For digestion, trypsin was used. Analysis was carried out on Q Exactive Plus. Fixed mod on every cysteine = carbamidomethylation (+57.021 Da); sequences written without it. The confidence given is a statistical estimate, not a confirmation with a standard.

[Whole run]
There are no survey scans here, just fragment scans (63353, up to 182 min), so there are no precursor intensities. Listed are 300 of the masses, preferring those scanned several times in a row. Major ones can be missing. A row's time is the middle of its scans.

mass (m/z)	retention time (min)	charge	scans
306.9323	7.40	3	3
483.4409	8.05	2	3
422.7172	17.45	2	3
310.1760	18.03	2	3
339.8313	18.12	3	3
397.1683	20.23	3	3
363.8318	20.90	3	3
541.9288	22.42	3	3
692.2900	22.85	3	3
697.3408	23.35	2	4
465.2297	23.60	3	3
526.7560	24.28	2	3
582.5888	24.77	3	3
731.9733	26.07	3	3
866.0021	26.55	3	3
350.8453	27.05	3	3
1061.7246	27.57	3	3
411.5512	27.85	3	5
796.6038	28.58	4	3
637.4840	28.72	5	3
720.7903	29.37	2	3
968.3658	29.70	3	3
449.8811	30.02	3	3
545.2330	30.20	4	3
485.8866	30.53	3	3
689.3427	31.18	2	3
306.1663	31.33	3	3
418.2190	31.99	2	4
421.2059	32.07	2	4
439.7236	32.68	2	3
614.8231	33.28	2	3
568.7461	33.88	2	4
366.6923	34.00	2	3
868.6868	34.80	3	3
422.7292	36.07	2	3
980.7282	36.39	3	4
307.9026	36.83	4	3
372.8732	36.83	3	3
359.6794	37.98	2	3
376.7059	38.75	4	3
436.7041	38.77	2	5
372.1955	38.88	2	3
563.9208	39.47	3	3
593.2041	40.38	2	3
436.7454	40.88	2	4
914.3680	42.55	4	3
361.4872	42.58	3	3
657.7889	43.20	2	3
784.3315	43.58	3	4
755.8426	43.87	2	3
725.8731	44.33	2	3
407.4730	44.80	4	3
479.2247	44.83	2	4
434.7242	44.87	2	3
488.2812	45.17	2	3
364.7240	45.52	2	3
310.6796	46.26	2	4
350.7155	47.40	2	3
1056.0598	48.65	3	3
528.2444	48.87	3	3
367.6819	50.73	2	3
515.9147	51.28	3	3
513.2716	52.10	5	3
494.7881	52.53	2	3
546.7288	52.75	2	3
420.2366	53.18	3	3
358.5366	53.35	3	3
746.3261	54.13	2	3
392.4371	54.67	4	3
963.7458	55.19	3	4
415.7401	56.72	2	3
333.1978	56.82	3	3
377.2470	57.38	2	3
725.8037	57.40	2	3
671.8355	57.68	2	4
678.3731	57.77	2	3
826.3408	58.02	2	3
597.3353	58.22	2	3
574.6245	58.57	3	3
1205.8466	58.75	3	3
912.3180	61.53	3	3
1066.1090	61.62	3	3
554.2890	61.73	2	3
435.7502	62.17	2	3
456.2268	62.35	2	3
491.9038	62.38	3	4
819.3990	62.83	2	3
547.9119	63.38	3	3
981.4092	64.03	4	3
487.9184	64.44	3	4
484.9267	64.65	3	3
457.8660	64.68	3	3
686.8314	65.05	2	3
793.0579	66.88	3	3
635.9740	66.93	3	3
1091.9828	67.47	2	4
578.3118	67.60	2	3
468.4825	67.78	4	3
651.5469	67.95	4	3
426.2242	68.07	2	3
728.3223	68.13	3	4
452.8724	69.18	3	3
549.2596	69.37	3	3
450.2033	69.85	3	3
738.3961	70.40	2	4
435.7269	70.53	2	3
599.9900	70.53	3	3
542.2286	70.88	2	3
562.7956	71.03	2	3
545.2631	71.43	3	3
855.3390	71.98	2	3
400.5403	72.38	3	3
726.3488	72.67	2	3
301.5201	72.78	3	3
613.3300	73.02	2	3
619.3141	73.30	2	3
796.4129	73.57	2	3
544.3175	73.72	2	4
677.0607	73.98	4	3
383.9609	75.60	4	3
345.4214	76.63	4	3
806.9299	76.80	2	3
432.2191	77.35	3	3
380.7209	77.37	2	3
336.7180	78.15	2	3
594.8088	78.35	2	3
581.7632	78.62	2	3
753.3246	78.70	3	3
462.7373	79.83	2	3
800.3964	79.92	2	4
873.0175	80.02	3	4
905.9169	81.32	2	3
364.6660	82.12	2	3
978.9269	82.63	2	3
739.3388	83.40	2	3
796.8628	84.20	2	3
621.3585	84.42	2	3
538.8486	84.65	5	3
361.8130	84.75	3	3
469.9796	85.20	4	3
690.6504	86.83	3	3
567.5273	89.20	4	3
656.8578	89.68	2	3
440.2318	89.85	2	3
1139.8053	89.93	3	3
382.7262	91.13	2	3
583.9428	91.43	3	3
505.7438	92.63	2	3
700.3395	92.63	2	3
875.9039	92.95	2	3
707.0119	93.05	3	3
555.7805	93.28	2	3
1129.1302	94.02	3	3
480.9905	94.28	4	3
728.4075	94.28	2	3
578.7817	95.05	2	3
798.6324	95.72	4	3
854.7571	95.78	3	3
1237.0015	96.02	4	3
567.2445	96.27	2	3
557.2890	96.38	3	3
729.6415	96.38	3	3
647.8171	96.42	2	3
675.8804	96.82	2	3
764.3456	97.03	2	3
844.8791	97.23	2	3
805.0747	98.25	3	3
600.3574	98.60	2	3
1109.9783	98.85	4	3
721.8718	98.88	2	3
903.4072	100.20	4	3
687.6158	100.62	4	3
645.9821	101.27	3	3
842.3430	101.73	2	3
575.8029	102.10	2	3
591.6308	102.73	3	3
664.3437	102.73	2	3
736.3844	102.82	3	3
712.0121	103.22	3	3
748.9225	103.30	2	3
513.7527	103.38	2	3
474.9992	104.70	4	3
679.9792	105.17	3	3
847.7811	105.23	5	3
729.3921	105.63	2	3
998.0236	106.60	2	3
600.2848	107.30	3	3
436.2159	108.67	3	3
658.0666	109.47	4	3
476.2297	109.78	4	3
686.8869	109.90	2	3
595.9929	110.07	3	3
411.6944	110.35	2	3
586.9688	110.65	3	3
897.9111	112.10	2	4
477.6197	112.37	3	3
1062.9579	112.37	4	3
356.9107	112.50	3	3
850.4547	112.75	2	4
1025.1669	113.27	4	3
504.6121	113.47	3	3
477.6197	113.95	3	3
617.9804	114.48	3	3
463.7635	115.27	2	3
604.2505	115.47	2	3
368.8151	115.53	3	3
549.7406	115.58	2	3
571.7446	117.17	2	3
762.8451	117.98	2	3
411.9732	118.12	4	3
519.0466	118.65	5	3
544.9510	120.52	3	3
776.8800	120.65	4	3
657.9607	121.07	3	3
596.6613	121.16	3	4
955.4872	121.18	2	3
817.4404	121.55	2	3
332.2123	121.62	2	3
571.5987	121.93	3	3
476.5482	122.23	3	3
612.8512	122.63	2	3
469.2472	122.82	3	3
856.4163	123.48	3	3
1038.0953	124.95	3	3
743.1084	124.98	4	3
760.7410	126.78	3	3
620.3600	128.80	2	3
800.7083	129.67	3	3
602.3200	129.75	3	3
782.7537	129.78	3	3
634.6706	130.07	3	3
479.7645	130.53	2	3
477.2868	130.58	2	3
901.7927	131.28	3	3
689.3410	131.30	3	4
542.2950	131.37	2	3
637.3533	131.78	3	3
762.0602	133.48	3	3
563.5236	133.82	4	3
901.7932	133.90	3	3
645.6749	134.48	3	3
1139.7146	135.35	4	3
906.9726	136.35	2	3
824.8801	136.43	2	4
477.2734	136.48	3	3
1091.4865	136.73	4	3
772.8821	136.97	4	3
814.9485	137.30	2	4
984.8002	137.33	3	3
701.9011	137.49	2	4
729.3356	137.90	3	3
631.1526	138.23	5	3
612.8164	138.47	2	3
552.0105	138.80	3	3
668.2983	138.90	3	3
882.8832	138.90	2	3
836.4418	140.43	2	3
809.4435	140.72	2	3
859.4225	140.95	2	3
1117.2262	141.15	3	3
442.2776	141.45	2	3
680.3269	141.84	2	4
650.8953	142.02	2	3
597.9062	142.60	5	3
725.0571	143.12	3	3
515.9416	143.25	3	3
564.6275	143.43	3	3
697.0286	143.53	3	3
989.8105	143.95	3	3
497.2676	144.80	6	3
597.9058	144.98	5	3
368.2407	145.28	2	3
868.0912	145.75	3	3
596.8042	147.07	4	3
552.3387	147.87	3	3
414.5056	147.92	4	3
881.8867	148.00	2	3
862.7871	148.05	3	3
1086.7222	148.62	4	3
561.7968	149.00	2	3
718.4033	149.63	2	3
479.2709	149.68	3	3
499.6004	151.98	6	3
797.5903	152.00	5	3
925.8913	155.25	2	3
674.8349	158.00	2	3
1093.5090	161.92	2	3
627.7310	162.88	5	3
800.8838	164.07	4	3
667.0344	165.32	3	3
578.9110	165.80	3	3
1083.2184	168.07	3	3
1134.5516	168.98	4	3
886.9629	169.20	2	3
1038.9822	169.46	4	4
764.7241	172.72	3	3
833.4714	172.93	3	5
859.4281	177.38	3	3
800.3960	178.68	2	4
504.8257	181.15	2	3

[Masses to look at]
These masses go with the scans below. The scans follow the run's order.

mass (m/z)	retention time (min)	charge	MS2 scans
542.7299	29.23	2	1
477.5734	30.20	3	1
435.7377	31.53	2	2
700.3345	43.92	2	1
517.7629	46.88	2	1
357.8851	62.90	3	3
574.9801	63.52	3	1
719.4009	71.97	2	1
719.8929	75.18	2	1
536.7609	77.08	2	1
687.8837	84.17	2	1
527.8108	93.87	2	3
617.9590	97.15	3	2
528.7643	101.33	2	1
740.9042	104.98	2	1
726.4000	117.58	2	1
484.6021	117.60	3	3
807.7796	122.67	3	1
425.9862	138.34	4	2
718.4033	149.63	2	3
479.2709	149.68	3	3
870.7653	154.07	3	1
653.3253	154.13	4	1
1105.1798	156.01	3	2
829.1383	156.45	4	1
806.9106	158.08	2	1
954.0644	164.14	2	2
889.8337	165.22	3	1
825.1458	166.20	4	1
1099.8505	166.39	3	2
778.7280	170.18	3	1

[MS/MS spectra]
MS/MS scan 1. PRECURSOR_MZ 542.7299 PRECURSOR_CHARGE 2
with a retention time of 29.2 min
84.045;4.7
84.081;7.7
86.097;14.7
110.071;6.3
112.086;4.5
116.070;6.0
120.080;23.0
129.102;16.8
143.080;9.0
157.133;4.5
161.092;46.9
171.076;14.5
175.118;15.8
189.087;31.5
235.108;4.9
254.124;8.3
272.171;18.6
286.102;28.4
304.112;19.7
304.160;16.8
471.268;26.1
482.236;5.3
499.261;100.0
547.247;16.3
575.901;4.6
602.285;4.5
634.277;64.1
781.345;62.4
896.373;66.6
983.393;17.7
Peak annotations: {"175.118": "y1 +R", "304.160": "y2 +E", "547.247": "y4 +NE", "634.277": "y5 +S", "781.345": "y6 +F", "896.373": "y7 +D", "983.393": "y8 +S", "189.087": "b2 +TS", "304.112": "b3 +D", "171.076": "b2-18", "286.102": "b3-18", "161.092": "a2", "235.108": "FS internal", "84.045": "immonium E-18", "112.086": "immonium R-17", "120.080": "immonium F"}
Assignment: TSDFSNEER
Reliability: near certain

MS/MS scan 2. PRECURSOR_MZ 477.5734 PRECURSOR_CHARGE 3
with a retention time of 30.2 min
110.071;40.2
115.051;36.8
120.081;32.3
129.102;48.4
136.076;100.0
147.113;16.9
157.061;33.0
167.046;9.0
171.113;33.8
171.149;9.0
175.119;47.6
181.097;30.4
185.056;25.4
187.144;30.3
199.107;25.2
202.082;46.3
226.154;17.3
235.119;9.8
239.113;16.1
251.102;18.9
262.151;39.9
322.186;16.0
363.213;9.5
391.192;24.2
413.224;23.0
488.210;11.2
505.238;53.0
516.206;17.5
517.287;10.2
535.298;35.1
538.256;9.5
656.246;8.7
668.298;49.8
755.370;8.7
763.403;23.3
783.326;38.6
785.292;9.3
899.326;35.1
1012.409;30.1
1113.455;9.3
Peak annotations: {"175.119": "y1 +R", "262.151": "y2 +S", "391.192": "y3 +E", "505.238": "y4 +N", "668.298": "y5 +Y", "783.326": "y6 +D", "226.154": "b2 +KP", "363.213": "b3 +H", "535.298": "b5 +TA", "763.403": "b7 +ID", "488.210": "y4-17", "517.287": "b5-18", "235.119": "PH internal", "239.113": "HT internal", "110.071": "immonium H", "136.076": "immonium Y"}
Assignment: KPHTAIDYNESR
Reliability: near certain

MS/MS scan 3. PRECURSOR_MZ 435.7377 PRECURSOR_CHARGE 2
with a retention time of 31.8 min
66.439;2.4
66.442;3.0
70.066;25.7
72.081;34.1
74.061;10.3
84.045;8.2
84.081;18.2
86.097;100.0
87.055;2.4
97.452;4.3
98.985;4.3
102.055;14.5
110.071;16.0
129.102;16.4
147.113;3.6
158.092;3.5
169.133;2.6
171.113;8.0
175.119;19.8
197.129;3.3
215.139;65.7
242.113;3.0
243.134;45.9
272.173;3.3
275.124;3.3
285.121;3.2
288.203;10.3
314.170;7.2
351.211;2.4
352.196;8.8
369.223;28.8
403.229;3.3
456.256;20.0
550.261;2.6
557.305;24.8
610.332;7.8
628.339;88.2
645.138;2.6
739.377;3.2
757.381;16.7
Peak annotations: {"175.119": "y1 +R", "272.173": "y2 +P", "369.223": "y3 +P", "456.256": "y4 +S", "557.305": "y5 +T", "628.339": "y6 +A", "757.381": "y7 +E", "243.134": "b2 +LE", "314.170": "b3 +A", "158.092": "y1-17", "351.211": "y3-18", "352.196": "y3-17", "610.332": "y6-18", "739.377": "y7-18", "215.139": "a2", "70.066": "immonium P", "74.061": "immonium T", "84.045": "immonium E-18", "86.097": "immonium L/I", "102.055": "immonium E"}
Assignment: LEATSPPR
Reliability: near certain

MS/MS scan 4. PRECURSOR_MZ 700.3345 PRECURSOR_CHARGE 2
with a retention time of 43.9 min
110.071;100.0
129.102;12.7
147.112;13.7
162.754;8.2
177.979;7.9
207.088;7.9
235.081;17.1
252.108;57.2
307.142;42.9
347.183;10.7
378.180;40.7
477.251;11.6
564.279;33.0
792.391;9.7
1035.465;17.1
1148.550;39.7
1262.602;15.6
Peak annotations: {"147.112": "y1 +K", "307.142": "y2 +C", "378.180": "y3 +A", "477.251": "y4 +V", "564.279": "y5 +S", "792.391": "y7 +EV", "1035.465": "y10 +GGE", "1148.550": "y11 +L", "1262.602": "y12 +N", "252.108": "b2 +HN", "129.102": "y1-18", "235.081": "b2-17", "347.183": "b3-18", "110.071": "immonium H"}
Assignment: HNLGGEEVSVACK
Reliability: near certain

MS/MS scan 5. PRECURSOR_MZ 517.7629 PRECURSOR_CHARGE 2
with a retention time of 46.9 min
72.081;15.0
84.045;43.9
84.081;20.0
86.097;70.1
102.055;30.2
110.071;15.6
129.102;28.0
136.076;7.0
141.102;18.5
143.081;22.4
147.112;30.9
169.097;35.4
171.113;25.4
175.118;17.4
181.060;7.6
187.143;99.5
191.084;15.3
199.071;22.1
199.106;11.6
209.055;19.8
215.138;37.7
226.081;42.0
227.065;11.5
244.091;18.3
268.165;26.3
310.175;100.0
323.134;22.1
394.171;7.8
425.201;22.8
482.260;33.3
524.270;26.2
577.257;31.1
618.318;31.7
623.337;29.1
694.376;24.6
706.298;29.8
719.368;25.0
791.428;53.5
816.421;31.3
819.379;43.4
Peak annotations: {"147.112": "y1 +K", "310.175": "y2 +Y", "425.201": "y3 +D", "524.270": "y4 +V", "623.337": "y5 +V", "694.376": "y6 +A", "791.428": "y7 +P", "244.091": "b2 +EN", "129.102": "y1-18", "226.081": "b2-18", "227.065": "b2-17", "323.134": "b3-18", "394.171": "b4-18", "102.055": "a1", "268.165": "PAV internal", "482.260": "PAVVD internal", "72.081": "immonium V", "84.045": "immonium E-18", "84.081": "immonium K-17", "136.076": "immonium Y"}
Assignment: ENPAVVDYK
Reliability: near certain

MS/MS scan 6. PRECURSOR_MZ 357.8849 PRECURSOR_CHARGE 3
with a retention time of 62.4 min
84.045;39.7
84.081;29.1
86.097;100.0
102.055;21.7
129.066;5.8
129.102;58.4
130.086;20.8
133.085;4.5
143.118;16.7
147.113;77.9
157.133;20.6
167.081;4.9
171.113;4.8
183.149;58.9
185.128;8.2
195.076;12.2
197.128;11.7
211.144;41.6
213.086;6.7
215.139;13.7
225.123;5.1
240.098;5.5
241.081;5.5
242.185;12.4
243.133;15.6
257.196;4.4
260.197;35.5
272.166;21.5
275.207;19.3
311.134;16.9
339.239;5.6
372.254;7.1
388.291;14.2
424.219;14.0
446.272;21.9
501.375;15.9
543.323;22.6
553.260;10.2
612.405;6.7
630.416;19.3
Peak annotations: {"147.113": "y1 +K", "275.207": "y2 +K", "388.291": "y3 +I", "501.375": "y4 +L", "630.416": "y5 +E", "372.254": "y6(2+) +L", "129.102": "y1-18", "130.086": "y1-17", "257.196": "y2-18", "612.405": "y5-18", "240.098": "b2-18", "241.081": "b2-17", "311.134": "b3-18", "424.219": "b4-18", "553.260": "b5-18", "84.045": "immonium E-18", "84.081": "immonium K-17", "86.097": "immonium L/I", "102.055": "immonium E"}
Assignment: QEALELIKK
Reliability: near certain

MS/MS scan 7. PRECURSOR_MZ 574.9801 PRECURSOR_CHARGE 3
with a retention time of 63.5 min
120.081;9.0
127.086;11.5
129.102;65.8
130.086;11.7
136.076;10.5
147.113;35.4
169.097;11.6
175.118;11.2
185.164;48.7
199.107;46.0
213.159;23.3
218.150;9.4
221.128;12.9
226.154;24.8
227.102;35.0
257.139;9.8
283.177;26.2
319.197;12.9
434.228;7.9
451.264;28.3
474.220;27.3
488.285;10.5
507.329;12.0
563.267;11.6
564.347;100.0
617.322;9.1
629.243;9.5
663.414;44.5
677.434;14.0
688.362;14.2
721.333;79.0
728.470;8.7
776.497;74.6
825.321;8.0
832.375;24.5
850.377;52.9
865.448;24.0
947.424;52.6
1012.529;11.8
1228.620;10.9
Peak annotations: {"147.113": "y1 +K", "218.150": "y2 +A", "319.197": "y3 +T", "434.228": "y4 +D", "563.267": "y5 +E", "721.333": "y7 +GT", "850.377": "y8 +E", "947.424": "y9 +P", "474.220": "y9(2+)", "1228.620": "y12 +PAL", "213.159": "b2 +VL", "663.414": "b7", "776.497": "b8 +L", "129.102": "y1-18", "130.086": "y1-17", "832.375": "y8-18", "185.164": "a2", "169.097": "PA internal", "199.107": "PE-28 internal", "226.154": "PK internal", "227.102": "PE internal", "283.177": "GPK internal", "507.329": "PKPAL internal", "629.243": "PEGTED internal"}
Assignment: VLGPKPALPEGTEDTAK
Reliability: near certain

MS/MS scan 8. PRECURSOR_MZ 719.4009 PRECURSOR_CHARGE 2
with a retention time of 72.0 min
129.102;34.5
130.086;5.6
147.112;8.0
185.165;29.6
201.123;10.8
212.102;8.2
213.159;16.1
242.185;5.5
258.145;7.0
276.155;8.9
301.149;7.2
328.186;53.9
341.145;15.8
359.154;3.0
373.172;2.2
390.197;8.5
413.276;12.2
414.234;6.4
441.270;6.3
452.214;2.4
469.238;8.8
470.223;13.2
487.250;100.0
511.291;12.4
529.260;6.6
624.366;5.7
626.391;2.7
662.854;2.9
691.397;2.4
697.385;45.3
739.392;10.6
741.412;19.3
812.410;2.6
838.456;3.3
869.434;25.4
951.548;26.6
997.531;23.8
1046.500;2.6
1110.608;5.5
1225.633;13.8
Peak annotations: {"147.112": "y1 +K", "276.155": "y2 +E", "390.197": "y3 +N", "487.250": "y4 +P", "697.385": "y6 +PI", "812.410": "y7 +D", "869.434": "y8 +G", "997.531": "y9 +K", "1110.608": "y10 +I", "1225.633": "y11 +D", "662.854": "y12(2+) +V", "213.159": "b2 +LV", "328.186": "b3 +D", "441.270": "b4 +I", "626.391": "b6 +KG", "741.412": "b7 +D", "951.548": "b9 +PI", "129.102": "y1-18", "130.086": "y1-17", "258.145": "y2-18", "373.172": "y3-17", "469.238": "y4-18", "470.223": "y4-17", "185.165": "a2", "413.276": "a4", "212.102": "PN internal", "242.185": "IK internal", "301.149": "KGD internal", "341.145": "PNE internal", "414.234": "DIKG internal"}
Assignment: LVDIKGDPIPNEK
Reliability: near certain

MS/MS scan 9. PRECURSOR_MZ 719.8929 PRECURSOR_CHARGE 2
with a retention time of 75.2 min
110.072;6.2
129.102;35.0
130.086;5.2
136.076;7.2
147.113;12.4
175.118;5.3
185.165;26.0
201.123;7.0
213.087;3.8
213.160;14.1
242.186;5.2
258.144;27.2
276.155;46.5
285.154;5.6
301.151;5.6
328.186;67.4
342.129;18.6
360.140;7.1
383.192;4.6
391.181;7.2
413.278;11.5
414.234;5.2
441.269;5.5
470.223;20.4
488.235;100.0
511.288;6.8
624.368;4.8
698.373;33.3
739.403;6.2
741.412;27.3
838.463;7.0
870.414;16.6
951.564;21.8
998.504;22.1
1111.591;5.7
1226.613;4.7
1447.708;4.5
Compared with scan 8, this peptide measures about 0.98 Da heavier. The peaks in common include scan 8's b2, b3, b4, b7, b9, y1 and y2. Shifted by that mass: scan 8's y3 to 391.181, y4 to 488.235, y6 to 698.373, y8 to 870.414, y9 to 998.504.
Peak annotations: {"147.113": "y1 +K", "276.155": "y2 +E", "391.181": "y3 +N(+0.98)", "488.235": "y4 +P", "698.373": "y6 +PI", "870.414": "y8 +GD", "998.504": "y9 +K", "1111.591": "y10 +I", "1226.613": "y11 +D", "213.160": "b2 +LV", "328.186": "b3 +D", "441.269": "b4 +I", "741.412": "b7 +KGD", "838.463": "b8 +P", "951.564": "b9 +I", "129.102": "y1-18", "130.086": "y1-17", "258.144": "y2-18", "470.223": "y4-18", "185.165": "a2", "413.278": "a4", "213.087": "DP internal", "242.186": "IK internal", "301.151": "KGD internal", "342.129": "PN(+0.98)E internal", "383.192": "GDPI internal", "414.234": "DIKG internal"}
Assignment: LVDIKGDPIPN(+0.98)EK
Reliability: near certain

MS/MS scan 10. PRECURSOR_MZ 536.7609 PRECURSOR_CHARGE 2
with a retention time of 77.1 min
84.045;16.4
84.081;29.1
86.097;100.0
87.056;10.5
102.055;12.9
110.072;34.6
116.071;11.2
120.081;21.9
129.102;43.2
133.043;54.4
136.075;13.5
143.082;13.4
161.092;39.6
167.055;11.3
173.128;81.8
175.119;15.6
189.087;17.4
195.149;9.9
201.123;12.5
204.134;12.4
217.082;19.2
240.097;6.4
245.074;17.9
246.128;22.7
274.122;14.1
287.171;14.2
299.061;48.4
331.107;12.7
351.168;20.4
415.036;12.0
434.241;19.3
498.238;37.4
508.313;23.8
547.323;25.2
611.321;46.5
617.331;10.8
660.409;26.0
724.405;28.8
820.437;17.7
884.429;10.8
Peak annotations: {"204.134": "y2 +GK", "351.168": "y3 +M(+15.99)", "498.238": "y4 +F", "611.321": "y5 +L", "724.405": "y6 +L", "884.429": "y7 +C", "189.087": "b2 +TS", "129.102": "y1-18", "287.171": "y3-64", "434.241": "y4-64", "547.323": "y5-64", "660.409": "y6-64", "820.437": "y7-64", "331.107": "b3-18", "161.092": "a2", "84.081": "immonium K-17", "86.097": "immonium L/I", "120.081": "immonium F", "133.043": "immonium C(cam)"}
Assignment: TSCLLFM(+15.99)GK
Reliability: near certain

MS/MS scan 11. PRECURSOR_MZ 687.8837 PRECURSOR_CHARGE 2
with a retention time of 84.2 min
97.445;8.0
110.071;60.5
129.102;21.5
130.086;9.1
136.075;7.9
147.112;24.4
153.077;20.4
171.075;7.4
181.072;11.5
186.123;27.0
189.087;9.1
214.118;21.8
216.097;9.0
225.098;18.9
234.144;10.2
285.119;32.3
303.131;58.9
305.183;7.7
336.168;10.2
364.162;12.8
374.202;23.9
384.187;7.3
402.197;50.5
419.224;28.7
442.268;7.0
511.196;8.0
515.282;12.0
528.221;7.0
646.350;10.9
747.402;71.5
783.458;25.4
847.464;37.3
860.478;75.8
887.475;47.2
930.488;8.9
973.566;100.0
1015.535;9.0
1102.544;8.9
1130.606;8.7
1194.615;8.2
Peak annotations: {"147.112": "y1 +K", "234.144": "y2 +S", "305.183": "y3 +A", "419.224": "y4 +N", "646.350": "y6 +NI", "747.402": "y7 +T", "374.202": "y7(2+)", "860.478": "y8 +L", "973.566": "y9 +L", "189.087": "b2 +ST", "303.131": "b3 +N", "402.197": "b4 +V", "515.282": "b5 +L", "129.102": "y1-18", "130.086": "y1-17", "171.075": "b2-18", "285.119": "b3-18", "384.187": "b4-18", "186.123": "NV-28 internal", "214.118": "NV internal", "216.097": "TN internal", "442.268": "LLTN internal"}
Assignment: STNVLLTNINASK
Reliability: near certain

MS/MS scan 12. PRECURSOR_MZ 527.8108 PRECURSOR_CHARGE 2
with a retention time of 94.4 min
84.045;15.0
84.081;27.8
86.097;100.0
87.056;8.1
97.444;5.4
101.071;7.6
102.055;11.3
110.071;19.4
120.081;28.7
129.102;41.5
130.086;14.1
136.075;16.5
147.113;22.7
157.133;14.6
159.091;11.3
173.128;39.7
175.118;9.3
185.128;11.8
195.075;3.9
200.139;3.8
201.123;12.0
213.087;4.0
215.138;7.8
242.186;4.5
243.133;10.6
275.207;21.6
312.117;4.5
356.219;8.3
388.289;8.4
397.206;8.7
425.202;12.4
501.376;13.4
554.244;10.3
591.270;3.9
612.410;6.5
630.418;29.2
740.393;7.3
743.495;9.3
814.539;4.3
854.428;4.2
Against scan 6, this peptide measures about 17.03 Da lighter. Shared peaks include scan 6's y1, y2, y3, y4 and y5.
Peak annotations: {"147.113": "y1 +K", "275.207": "y2 +K", "388.289": "y3 +I", "501.376": "y4 +L", "630.418": "y5 +E", "743.495": "y6 +L", "814.539": "y7 +A", "312.117": "b3 +(-17.03)-QEA", "425.202": "b4 +L", "554.244": "b5 +E", "129.102": "y1-18", "130.086": "y1-17", "612.410": "y5-18", "84.045": "a1", "213.087": "a2", "397.206": "a4", "157.133": "AL-28 internal", "185.128": "AL internal", "215.138": "LE-28 internal", "242.186": "IK internal", "243.133": "LE internal", "356.219": "LEL internal", "84.081": "immonium K-17", "86.097": "immonium L/I", "101.071": "immonium Q", "102.055": "immonium E"}
Assignment: (-17.03)-QEALELIKK
Reliability: near certain

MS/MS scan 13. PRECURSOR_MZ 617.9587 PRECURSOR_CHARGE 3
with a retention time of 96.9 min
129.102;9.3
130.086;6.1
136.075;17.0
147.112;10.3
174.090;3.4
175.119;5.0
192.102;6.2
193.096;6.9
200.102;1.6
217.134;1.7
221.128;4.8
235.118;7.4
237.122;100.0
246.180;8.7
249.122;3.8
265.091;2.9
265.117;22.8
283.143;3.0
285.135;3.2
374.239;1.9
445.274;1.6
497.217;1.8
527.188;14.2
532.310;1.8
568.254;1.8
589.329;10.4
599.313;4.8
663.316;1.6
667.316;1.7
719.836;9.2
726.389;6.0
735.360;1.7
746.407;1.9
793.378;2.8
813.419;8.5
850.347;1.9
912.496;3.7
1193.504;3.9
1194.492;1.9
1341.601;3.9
Peak annotations: no assignments
Assignment: unknown

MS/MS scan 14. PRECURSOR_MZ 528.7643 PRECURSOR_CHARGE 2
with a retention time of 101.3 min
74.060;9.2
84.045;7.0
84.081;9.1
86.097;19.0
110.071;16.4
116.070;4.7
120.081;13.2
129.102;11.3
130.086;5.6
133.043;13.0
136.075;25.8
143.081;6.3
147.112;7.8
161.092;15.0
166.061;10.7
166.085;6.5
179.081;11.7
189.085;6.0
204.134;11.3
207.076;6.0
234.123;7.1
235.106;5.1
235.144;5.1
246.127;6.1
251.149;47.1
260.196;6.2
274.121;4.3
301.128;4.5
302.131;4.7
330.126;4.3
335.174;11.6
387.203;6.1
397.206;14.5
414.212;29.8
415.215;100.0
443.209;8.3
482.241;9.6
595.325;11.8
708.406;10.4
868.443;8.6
Against scan 10, the neutral mass is about 15.99 Da lighter. Recurring here: scan 10's b2 and y2. Shifted by that mass: that scan's y3 to 335.174, y4 to 482.241, y5 to 595.325, y6 to 708.406, y7 to 868.443.
Peak annotations: {"147.112": "y1 +K", "204.134": "y2 +G", "335.174": "y3 +M", "482.241": "y4 +F", "595.325": "y5 +L", "708.406": "y6 +L", "868.443": "y7 +C", "189.085": "b2 +TS", "129.102": "y1-18", "130.086": "y1-17", "74.060": "a1", "161.092": "a2", "387.203": "CLL internal", "84.081": "immonium K-17", "86.097": "immonium L/I", "120.081": "immonium F", "133.043": "immonium C(cam)"}
Assignment: TSCLLFMGK
Reliability: near certain

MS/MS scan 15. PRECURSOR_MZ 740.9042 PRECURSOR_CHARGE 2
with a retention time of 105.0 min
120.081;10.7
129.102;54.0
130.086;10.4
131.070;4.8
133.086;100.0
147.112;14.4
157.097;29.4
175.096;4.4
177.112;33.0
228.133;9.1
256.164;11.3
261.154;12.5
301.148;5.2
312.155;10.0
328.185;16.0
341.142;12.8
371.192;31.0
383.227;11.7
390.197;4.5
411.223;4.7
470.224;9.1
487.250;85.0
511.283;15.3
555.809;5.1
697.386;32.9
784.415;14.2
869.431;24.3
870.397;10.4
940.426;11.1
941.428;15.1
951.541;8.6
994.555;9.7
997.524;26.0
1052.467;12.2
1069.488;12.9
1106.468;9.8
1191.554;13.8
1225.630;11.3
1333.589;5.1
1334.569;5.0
Against scan 8, the neutral mass is about 43.01 Da heavier. Shared peaks include scan 8's y1, y3, y4, y6, y8, y9 and y11. Shifted by that mass: scan 8's b2 to 256.164, b3 to 371.192, b7 to 784.415, b9 to 994.555.
Peak annotations: {"147.112": "y1 +K", "390.197": "y3 +NE", "487.250": "y4 +P", "697.386": "y6 +PI", "869.431": "y8 +GD", "997.524": "y9 +K", "555.809": "y10(2+) +I", "1225.630": "y11 +D", "157.097": "b1 +(+43.01)-L", "256.164": "b2 +V", "371.192": "b3 +D", "784.415": "b7", "994.555": "b9 +PI", "130.086": "y1-17", "470.224": "y4-17", "129.102": "a1", "301.148": "KGD internal", "328.185": "VDI internal", "341.142": "PNE internal"}
Assignment: (+43.01)-LVDIKGDPIPNEK
Reliability: very likely

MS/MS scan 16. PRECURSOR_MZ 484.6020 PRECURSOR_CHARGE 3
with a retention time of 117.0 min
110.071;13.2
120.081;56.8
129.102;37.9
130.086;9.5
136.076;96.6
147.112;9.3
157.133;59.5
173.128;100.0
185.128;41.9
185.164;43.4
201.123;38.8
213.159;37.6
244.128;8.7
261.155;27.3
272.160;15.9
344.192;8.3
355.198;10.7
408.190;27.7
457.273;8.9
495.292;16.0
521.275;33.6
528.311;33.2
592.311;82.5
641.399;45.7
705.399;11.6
Peak annotations: {"147.112": "y1 +K", "261.155": "y2 +N", "408.190": "y3 +M(+15.99)", "521.275": "y4 +L", "592.311": "y5 +A", "705.399": "y6 +L", "201.123": "b2 +TV", "272.160": "b3 +A", "129.102": "y1-18", "130.086": "y1-17", "244.128": "y2-17", "344.192": "y3-64", "457.273": "y4-64", "528.311": "y5-64", "641.399": "y6-64", "495.292": "b6-18", "173.128": "a2", "157.133": "AI-28 internal", "185.128": "AI internal", "136.076": "immonium Y"}
Assignment: TVAIAGYALALM(+15.99)NK
Reliability: near certain

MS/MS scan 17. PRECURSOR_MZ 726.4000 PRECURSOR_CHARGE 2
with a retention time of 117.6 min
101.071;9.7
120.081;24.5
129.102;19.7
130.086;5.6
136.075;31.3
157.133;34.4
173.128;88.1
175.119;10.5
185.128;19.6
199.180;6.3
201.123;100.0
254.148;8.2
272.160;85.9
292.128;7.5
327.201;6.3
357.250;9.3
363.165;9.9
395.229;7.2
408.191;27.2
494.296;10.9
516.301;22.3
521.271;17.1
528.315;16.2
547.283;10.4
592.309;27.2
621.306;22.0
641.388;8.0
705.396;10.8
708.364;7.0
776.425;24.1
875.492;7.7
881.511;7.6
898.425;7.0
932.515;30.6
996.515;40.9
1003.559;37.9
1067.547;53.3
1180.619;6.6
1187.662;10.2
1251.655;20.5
The same neutral mass as scan 16, in a different charge state. Recurring here: scan 16's b2, b3, y3, y4, y5 and y6.
Peak annotations: {"408.191": "y3 +M(+15.99)NK", "521.271": "y4 +L", "592.309": "y5 +A", "705.396": "y6 +L", "776.425": "y7 +A", "996.515": "y9 +GY", "1067.547": "y10 +A", "1180.619": "y11 +I", "1251.655": "y12 +A", "201.123": "b2 +TV", "272.160": "b3 +A", "129.102": "y1-18", "130.086": "y1-17", "875.492": "y8-64", "932.515": "y9-64", "254.148": "b3-18", "173.128": "a2", "157.133": "AI-28 internal", "185.128": "AI internal", "292.128": "AGY internal", "363.165": "AGYA internal", "136.075": "immonium Y"}
Assignment: TVAIAGYALALM(+15.99)NK
Reliability: near certain

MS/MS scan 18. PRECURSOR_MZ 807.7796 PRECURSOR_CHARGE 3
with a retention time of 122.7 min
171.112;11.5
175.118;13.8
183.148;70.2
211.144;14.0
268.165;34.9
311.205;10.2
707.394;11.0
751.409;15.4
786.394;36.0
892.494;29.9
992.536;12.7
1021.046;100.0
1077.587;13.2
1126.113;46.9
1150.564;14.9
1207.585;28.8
Peak annotations: {"175.118": "y1 +R", "707.394": "y12(2+)", "892.494": "y15(2+) +LQE", "992.536": "y17(2+) +AE", "1021.046": "y18(2+) +G", "1077.587": "y19(2+) +L", "1126.113": "y20(2+) +P", "171.112": "b2 +VA", "268.165": "b3 +P", "183.148": "PL-28 internal", "211.144": "PL internal"}
Assignment: VAPLGAELQESARQKLQELQGR
Reliability: very likely

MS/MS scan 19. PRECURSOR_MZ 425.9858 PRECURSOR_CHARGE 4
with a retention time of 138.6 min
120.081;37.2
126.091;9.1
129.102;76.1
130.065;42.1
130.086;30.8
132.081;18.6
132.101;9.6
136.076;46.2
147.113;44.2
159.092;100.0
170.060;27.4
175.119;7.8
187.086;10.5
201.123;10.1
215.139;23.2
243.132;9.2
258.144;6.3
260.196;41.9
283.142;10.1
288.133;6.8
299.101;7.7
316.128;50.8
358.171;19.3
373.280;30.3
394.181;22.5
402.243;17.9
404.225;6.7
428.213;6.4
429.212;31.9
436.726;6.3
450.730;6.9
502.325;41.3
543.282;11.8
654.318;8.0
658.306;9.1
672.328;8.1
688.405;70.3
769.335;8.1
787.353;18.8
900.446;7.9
Peak annotations: {"147.113": "y1 +K", "260.196": "y2 +L", "373.280": "y3 +I", "502.325": "y4 +E", "688.405": "y5 +W", "358.171": "b3 +KNN(+0.98)", "543.282": "b5 +GK", "672.328": "b6 +E", "787.353": "b7 +D", "394.181": "b7(2+)", "900.446": "b8 +L", "450.730": "b8(2+)", "129.102": "y1-18", "130.086": "y1-17", "654.318": "b6-18", "769.335": "b7-18", "215.139": "EI-28 internal", "243.132": "EI internal", "258.144": "KE internal", "288.133": "WE-28 internal", "316.128": "WE internal", "429.212": "IWE internal", "159.092": "immonium W"}
Assignment: KNN(+0.98)GKEDLIWEILK
Reliability: very likely
Alternatives: KN(+0.98)NGKEDLIWEILK (long shot)
The doubt is over which residue is modified.

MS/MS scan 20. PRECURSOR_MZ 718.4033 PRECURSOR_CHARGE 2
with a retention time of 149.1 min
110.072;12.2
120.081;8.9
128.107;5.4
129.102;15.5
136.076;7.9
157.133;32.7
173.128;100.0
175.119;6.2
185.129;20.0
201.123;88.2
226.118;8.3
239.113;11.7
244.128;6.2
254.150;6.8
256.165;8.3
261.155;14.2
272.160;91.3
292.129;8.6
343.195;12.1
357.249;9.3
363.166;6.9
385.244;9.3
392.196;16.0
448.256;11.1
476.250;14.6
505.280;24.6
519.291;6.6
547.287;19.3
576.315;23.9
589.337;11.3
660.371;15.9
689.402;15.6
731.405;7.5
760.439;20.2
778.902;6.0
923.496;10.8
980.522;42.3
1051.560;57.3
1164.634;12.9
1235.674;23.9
Compared with scan 16, this peptide measures about 15.99 Da lighter. Recurring here: that scan's b2, b3 and y2. Moved by the same mass: that scan's y3 to 392.196, y4 to 505.280, y5 to 576.315, y6 to 689.402.
Peak annotations: {"261.155": "y2 +NK", "392.196": "y3 +M", "505.280": "y4 +L", "576.315": "y5 +A", "689.402": "y6 +L", "760.439": "y7 +A", "923.496": "y8 +Y", "980.522": "y9 +G", "1051.560": "y10 +A", "1164.634": "y11 +I", "1235.674": "y12 +A", "201.123": "b2 +TV", "272.160": "b3 +A", "385.244": "b4 +I", "129.102": "y1-18", "244.128": "y2-17", "254.150": "b3-18", "173.128": "a2", "357.249": "a4", "157.133": "AI-28 internal", "185.129": "AI internal", "256.165": "AIA internal", "292.129": "AGY internal", "363.166": "AGYA internal", "136.076": "immonium Y"}
Assignment: TVAIAGYALALMNK
Reliability: near certain

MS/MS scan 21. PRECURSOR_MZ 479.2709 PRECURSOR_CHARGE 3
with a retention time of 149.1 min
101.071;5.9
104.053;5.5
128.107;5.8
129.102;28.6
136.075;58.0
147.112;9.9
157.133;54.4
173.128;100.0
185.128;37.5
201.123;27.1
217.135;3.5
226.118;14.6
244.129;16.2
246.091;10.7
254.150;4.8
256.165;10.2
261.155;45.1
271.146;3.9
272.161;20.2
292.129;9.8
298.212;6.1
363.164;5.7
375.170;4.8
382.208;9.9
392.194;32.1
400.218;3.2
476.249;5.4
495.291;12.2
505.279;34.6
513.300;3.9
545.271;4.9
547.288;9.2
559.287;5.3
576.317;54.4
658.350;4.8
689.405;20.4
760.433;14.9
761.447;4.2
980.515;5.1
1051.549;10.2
The same neutral mass as scan 20, in a different charge state and at about the same time. Shared peaks include scan 20's y2, y3, y4, y5, y6, y7, y9 and y10.
Peak annotations: {"147.112": "y1 +K", "261.155": "y2 +N", "392.194": "y3 +M", "505.279": "y4 +L", "576.317": "y5 +A", "689.405": "y6 +L", "760.433": "y7 +A", "980.515": "y9 +GY", "1051.549": "y10 +A", "201.123": "b2 +TV", "272.161": "b3 +A", "513.300": "b6 +IAG", "129.102": "y1-18", "244.129": "y2-17", "375.170": "y3-17", "559.287": "y5-17", "254.150": "b3-18", "495.291": "b6-18", "658.350": "b7-18", "173.128": "a2", "157.133": "AI-28 internal", "185.128": "AI internal", "246.091": "MN internal", "256.165": "AIA internal", "292.129": "AGY internal", "298.212": "LAL internal", "363.164": "AGYA internal", "104.053": "immonium M", "136.075": "immonium Y"}
Assignment: TVAIAGYALALMNK
Reliability: near certain

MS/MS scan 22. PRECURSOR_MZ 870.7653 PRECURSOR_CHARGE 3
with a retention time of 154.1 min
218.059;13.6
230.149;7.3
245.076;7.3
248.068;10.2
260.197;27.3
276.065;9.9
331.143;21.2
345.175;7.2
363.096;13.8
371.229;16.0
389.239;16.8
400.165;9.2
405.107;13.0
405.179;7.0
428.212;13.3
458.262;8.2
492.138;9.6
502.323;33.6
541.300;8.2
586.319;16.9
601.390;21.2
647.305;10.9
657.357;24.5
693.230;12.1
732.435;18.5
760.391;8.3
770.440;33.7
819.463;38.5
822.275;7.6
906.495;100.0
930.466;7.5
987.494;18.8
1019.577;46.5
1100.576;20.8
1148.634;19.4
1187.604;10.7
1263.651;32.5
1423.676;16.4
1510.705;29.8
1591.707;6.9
Peak annotations: {"260.197": "y2 +LK", "389.239": "y3 +E", "502.323": "y4 +L", "601.390": "y5 +V", "732.435": "y6 +M", "819.463": "y7 +S", "906.495": "y8 +S", "1019.577": "y9 +L", "1148.634": "y10 +E", "1263.651": "y11 +D", "1423.676": "y12 +C", "1510.705": "y13 +S", "230.149": "b2 +TK", "345.175": "b3 +D", "458.262": "b4 +L", "586.319": "b5 +Q", "657.357": "b6 +A", "770.440": "b7 +I", "930.466": "b8 +C", "987.494": "b9 +G", "1100.576": "b10 +L", "1187.604": "b11 +S", "1591.707": "b14 +CDE", "371.229": "y3-18", "218.059": "CG internal", "245.076": "DE internal", "248.068": "SC internal", "276.065": "CD internal", "331.143": "ICG internal", "363.096": "SCD internal", "405.107": "CDE internal", "405.179": "SSMV internal", "428.212": "DLQA internal", "492.138": "SCDE internal"}
Assignment: TKDLQAICGLSCDELSSMVLELK
Reliability: near certain

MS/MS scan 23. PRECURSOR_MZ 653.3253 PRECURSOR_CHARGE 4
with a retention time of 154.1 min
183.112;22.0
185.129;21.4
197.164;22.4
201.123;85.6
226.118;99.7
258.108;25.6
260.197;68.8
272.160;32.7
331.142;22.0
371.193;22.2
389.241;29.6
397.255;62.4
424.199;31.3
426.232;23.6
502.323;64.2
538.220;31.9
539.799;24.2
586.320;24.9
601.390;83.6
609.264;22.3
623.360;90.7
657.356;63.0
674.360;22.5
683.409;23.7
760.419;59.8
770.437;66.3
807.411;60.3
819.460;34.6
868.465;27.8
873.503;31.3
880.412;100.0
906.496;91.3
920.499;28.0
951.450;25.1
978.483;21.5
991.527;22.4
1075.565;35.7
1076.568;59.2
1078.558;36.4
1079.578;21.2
The same neutral mass as scan 22, in a different charge state and at about the same time. The peaks in common include scan 22's b6, b7, y2, y3, y4, y5, y7 and y8.
Peak annotations: {"260.197": "y2 +LK", "389.241": "y3 +E", "502.323": "y4 +L", "601.390": "y5 +V", "819.460": "y7 +SM", "906.496": "y8 +S", "586.320": "b5", "657.356": "b6 +A", "770.437": "b7 +I", "331.142": "ICG internal"}
Assignment: TKDLQAICGLSCDELSSMVLELK
Reliability: very likely

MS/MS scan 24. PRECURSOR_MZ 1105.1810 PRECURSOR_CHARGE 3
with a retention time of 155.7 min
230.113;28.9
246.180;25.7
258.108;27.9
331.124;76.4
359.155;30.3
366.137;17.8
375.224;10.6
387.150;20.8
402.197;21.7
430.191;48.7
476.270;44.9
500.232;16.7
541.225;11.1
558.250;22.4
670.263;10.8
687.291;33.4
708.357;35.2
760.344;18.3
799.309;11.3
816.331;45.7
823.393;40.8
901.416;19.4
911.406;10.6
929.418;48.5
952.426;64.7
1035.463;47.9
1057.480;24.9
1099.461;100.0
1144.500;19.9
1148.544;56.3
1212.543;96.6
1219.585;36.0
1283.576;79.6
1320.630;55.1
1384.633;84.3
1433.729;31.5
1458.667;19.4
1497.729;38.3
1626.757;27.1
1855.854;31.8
Peak annotations: {"246.180": "y2 +VK", "375.224": "y3 +E", "476.270": "y4 +T", "708.357": "y6 +TM", "823.393": "y7 +D", "952.426": "y8 +E", "1099.461": "y9 +M(+15.99)", "1212.543": "y10 +L", "1283.576": "y11 +A", "1384.633": "y12 +T", "1497.729": "y13 +L", "1626.757": "y14 +E", "1855.854": "y16 +TQ", "331.124": "b3 +SDQ", "430.191": "b4 +V", "558.250": "b5 +Q", "687.291": "b6 +E", "816.331": "b7 +E", "929.418": "b8 +L", "1057.480": "b9 +Q", "1144.500": "b10 +S", "1458.667": "b13 +SQV", "1035.463": "y9-64", "1148.544": "y10-64", "1219.585": "y11-64", "1320.630": "y12-64", "541.225": "b5-17", "670.263": "b6-17", "799.309": "b7-17", "911.406": "b8-18", "402.197": "a4", "230.113": "TQ internal", "258.108": "QE internal", "359.155": "TQE internal", "387.150": "QEE internal", "500.232": "QEEL internal"}
Assignment: SDQVQEELQSSQVTQELTALM(+15.99)EDTMTEVK
Reliability: near certain

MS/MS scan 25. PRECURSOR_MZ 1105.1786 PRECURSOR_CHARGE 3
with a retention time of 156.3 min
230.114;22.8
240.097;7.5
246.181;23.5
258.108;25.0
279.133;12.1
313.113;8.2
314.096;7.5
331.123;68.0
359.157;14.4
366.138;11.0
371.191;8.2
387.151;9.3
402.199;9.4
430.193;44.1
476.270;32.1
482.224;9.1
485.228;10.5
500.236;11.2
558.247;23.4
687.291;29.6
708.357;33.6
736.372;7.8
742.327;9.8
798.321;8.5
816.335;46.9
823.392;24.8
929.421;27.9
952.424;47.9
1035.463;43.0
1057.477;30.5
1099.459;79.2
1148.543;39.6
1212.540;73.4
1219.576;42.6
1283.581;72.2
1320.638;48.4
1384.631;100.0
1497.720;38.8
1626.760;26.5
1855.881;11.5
Same precursor as scan 24. Shared peaks include that scan's y8, y9, y10, y11, y12, y13, y14 and y16.
Peak annotations: {"246.181": "y2 +VK", "476.270": "y4 +TE", "708.357": "y6 +TM", "823.392": "y7 +D", "952.424": "y8 +E", "1099.459": "y9 +M(+15.99)", "1212.540": "y10 +L", "1283.581": "y11 +A", "1384.631": "y12 +T", "1497.720": "y13 +L", "1626.760": "y14 +E", "1855.881": "y16 +TQ", "331.123": "b3 +SDQ", "430.193": "b4 +V", "558.247": "b5 +Q", "687.291": "b6 +E", "816.335": "b7 +E", "929.421": "b8 +L", "1057.477": "b9 +Q", "1035.463": "y9-64", "1148.543": "y10-64", "1219.576": "y11-64", "1320.638": "y12-64", "313.113": "b3-18", "314.096": "b3-17", "798.321": "b7-18", "402.199": "a4", "230.114": "TQ internal", "240.097": "QE-18 internal", "258.108": "QE internal", "359.157": "TQE internal", "371.191": "ELQ internal", "387.151": "QEE internal", "500.236": "QEEL internal"}
Assignment: SDQVQEELQSSQVTQELTALM(+15.99)EDTMTEVK
Reliability: near certain

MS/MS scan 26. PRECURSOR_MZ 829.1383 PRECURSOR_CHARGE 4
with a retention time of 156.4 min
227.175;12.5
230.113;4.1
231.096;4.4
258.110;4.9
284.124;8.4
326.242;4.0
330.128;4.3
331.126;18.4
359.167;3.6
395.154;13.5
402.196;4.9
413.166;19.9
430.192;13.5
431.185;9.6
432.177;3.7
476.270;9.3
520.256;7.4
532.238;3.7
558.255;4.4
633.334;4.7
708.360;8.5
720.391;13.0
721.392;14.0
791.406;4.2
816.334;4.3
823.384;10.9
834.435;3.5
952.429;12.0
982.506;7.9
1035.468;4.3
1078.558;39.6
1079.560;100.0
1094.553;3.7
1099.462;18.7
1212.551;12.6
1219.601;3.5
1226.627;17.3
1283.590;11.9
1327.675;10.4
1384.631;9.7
Same neutral mass as scan 24, at another charge. Recurring here: that scan's y4, y6, y7, y8, y9, y10, y11 and y12.
Peak annotations: {"476.270": "y4", "708.360": "y6 +TM", "823.384": "y7 +D", "952.429": "y8 +E", "1099.462": "y9 +M(+15.99)", "1212.551": "y10 +L", "1283.590": "y11 +A", "1384.631": "y12 +T", "331.126": "b3 +SDQ", "430.192": "b4 +V", "558.255": "b5 +Q", "816.334": "b7 +EE", "1035.468": "y9-64", "413.166": "b4-17", "402.196": "a4", "431.185": "QSSQ internal"}
Assignment: SDQVQEELQSSQVTQELTALM(+15.99)EDTMTEVK
Reliability: very likely

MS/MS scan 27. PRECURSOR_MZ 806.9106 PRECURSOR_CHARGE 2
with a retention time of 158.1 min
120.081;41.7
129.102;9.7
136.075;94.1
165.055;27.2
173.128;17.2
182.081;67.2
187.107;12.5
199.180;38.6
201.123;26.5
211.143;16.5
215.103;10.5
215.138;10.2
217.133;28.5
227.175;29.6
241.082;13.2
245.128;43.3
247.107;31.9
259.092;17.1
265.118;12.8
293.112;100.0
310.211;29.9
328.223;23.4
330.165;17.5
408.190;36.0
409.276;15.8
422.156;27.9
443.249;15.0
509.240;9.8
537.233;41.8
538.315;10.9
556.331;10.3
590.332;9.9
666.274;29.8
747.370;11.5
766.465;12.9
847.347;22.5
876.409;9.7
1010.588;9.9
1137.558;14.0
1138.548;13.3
Peak annotations: {"182.081": "y1 +Y", "847.347": "y6", "227.175": "b2 +LI", "328.223": "b3 +T", "556.331": "b5 +VE", "766.465": "b7 +PL", "1010.588": "b9 +PF", "293.112": "y2-18", "422.156": "y3-18", "310.211": "b3-18", "409.276": "b4-18", "538.315": "b5-18", "199.180": "a2", "173.128": "TV-28 internal", "201.123": "TV internal", "211.143": "PL internal", "215.138": "IT internal", "217.133": "PF-28 internal", "241.082": "EE-18 internal", "245.128": "PF internal", "259.092": "EE internal", "330.165": "TVE internal", "408.190": "PFY internal", "443.249": "ITVE internal", "537.233": "PFYE internal", "666.274": "PFYEE internal", "747.370": "PLPFYE internal", "120.081": "immonium F", "136.075": "immonium Y"}
Assignment: LITVEPLPFYEEY
Reliability: near certain

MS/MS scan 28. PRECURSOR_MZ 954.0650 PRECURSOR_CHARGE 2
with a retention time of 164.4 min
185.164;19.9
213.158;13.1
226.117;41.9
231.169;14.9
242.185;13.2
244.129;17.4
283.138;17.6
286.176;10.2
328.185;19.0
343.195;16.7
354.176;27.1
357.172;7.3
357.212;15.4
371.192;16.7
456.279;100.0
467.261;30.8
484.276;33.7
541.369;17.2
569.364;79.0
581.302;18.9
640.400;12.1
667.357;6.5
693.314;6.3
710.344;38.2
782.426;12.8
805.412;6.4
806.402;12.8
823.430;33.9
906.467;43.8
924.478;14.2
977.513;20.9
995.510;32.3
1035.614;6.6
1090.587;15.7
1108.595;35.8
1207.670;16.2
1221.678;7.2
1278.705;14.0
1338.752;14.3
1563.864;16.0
Peak annotations: {"231.169": "y2 +VL", "1338.752": "y13", "242.185": "b2 +IK", "357.212": "b3 +D", "456.279": "b4 +V", "569.364": "b5 +I", "1035.614": "b10", "1278.705": "b12 +NE", "1563.864": "b15 +LTA", "213.158": "y2-18", "541.369": "a5", "283.138": "PQG internal", "286.176": "LTA internal", "328.185": "DVI internal", "343.195": "KDV internal", "354.176": "PQGA internal", "357.172": "INE internal", "467.261": "PQGAI internal", "581.302": "PQGAIN internal"}
Assignment: IKDVIPQGAINELTALVL
Reliability: very likely

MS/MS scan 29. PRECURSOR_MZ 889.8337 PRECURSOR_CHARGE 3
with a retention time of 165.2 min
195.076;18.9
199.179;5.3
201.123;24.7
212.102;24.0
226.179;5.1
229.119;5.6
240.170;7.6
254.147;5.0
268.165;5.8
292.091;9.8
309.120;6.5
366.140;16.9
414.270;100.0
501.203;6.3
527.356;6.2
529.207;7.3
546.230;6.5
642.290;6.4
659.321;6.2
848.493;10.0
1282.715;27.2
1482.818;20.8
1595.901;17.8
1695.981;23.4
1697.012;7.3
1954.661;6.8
Peak annotations: {"414.270": "y4", "527.356": "y5 +I", "1695.981": "y15", "848.493": "y15(2+)", "212.102": "b2 +NP", "546.230": "b5 +NGY", "659.321": "b6 +L", "1482.818": "y13-17", "195.076": "b2-17", "309.120": "b3-17", "366.140": "b4-17", "529.207": "b5-17", "642.290": "b6-17", "201.123": "LS internal", "268.165": "IPG internal"}
Assignment: NPNGYLLSLPVQELADRFIIPGIK
Reliability: very likely

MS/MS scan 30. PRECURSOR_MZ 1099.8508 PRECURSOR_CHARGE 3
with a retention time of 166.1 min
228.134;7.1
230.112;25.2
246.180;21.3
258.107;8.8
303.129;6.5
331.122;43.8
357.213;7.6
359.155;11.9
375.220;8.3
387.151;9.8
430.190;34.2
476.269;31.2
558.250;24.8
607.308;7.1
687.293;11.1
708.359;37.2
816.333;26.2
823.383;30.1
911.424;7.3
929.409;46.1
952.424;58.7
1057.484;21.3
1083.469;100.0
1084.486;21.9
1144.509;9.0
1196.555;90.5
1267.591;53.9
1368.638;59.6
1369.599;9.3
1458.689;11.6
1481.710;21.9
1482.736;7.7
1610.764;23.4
Relative to scan 25, this peptide measures about 15.98 Da lighter. Recurring here: that scan's b7, b8, b9, y2, y4, y6, y7 and y8. Shifted by that mass: scan 25's y9 to 1083.469, y10 to 1196.555, y11 to 1267.591, y12 to 1368.638, y13 to 1481.710.
Peak annotations: {"246.180": "y2 +VK", "375.220": "y3 +E", "476.269": "y4 +T", "607.308": "y5 +M", "708.359": "y6 +T", "823.383": "y7 +D", "952.424": "y8 +E", "1083.469": "y9 +M", "1196.555": "y10 +L", "1267.591": "y11 +A", "1368.638": "y12 +T", "1481.710": "y13 +L", "1610.764": "y14 +E", "331.122": "b3 +SDQ", "430.190": "b4 +V", "558.250": "b5 +Q", "687.293": "b6 +E", "816.333": "b7 +E", "929.409": "b8 +L", "1057.484": "b9 +Q", "1144.509": "b10 +S", "1458.689": "b13 +SQV", "357.213": "y3-18", "911.424": "b8-18", "303.129": "a3", "228.134": "QV internal", "230.112": "TQ internal", "258.107": "QE internal", "359.155": "TQE internal", "387.151": "QEE internal"}
Assignment: SDQVQEELQSSQVTQELTALMEDTMTEVK
Reliability: near certain

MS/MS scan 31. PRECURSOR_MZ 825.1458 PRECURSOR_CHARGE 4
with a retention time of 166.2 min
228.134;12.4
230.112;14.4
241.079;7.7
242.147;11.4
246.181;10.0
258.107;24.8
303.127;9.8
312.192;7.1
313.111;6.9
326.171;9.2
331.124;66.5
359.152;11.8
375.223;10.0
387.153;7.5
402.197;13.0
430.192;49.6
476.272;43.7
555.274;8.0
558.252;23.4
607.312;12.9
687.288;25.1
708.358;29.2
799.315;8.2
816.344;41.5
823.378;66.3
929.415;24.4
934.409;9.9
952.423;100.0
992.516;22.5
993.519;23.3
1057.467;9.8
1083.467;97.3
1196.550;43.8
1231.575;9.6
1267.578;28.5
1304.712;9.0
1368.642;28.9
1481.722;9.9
The same neutral mass as scan 30, at another charge and at about the same time. Recurring here: that scan's y6, y7, y8, y9, y10, y11, y12 and y13.
Peak annotations: {"246.181": "y2 +VK", "375.223": "y3 +E", "476.272": "y4 +T", "607.312": "y5 +M", "708.358": "y6 +T", "823.378": "y7 +D", "952.423": "y8 +E", "1083.467": "y9 +M", "1196.550": "y10 +L", "1267.578": "y11 +A", "1368.642": "y12 +T", "1481.722": "y13 +L", "331.124": "b3 +SDQ", "430.192": "b4 +V", "558.252": "b5 +Q", "687.288": "b6 +E", "816.344": "b7 +E", "929.415": "b8 +L", "1057.467": "b9 +Q", "934.409": "y8-18", "313.111": "b3-18", "799.315": "b7-17", "303.127": "a3", "402.197": "a4", "228.134": "QV internal", "230.112": "TQ internal", "242.147": "LQ internal", "258.107": "QE internal", "359.152": "TQE internal", "387.153": "QEE internal"}
Assignment: SDQVQEELQSSQVTQELTALMEDTMTEVK
Reliability: very likely

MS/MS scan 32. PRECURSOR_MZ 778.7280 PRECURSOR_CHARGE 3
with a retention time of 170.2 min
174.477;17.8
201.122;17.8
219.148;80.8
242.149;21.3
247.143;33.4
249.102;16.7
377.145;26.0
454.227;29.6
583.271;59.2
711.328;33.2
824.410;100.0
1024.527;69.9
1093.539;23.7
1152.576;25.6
Peak annotations: {"454.227": "y4", "583.271": "y5 +E", "711.328": "y6 +Q", "824.410": "y7 +L", "1024.527": "y9 +SI", "1152.576": "y10 +Q", "247.143": "b2 +FV", "219.148": "a2", "201.122": "SI internal", "242.149": "LQ internal", "377.145": "FND internal"}
Assignment: FVLGEFNDFLQSILQEGSYK
Reliability: very likely

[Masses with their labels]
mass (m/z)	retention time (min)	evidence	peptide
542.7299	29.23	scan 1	TSDFSNEER
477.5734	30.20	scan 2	KPHTAIDYNESR
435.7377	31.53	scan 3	LEATSPPR
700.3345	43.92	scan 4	HNLGGEEVSVACK
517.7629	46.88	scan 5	ENPAVVDYK
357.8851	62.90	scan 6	QEALELIKK
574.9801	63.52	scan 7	VLGPKPALPEGTEDTAK
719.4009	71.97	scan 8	LVDIKGDPIPNEK
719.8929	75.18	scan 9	LVDIKGDPIPN(+0.98)EK
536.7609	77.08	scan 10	TSCLLFM(+15.99)GK
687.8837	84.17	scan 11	STNVLLTNINASK
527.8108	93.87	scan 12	(-17.03)-QEALELIKK
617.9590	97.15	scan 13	unknown
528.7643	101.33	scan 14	TSCLLFMGK
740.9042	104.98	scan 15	(+43.01)-LVDIKGDPIPNEK
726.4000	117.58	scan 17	TVAIAGYALALM(+15.99)NK
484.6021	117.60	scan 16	TVAIAGYALALM(+15.99)NK
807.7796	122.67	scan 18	VAPLGAELQESARQKLQELQGR
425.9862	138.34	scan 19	KNN(+0.98)GKEDLIWEILK (site uncertain)
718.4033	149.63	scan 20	TVAIAGYALALMNK
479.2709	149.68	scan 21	TVAIAGYALALMNK
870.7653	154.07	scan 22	TKDLQAICGLSCDELSSMVLELK
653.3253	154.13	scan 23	TKDLQAICGLSCDELSSMVLELK
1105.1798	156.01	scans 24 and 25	SDQVQEELQSSQVTQELTALM(+15.99)EDTMTEVK
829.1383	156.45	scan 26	SDQVQEELQSSQVTQELTALM(+15.99)EDTMTEVK
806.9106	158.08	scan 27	LITVEPLPFYEEY
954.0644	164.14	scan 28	IKDVIPQGAINELTALVL
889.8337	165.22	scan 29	NPNGYLLSLPVQELADRFIIPGIK
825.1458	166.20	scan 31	SDQVQEELQSSQVTQELTALMEDTMTEVK
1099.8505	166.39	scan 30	SDQVQEELQSSQVTQELTALMEDTMTEVK
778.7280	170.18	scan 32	FVLGEFNDFLQSILQEGSYK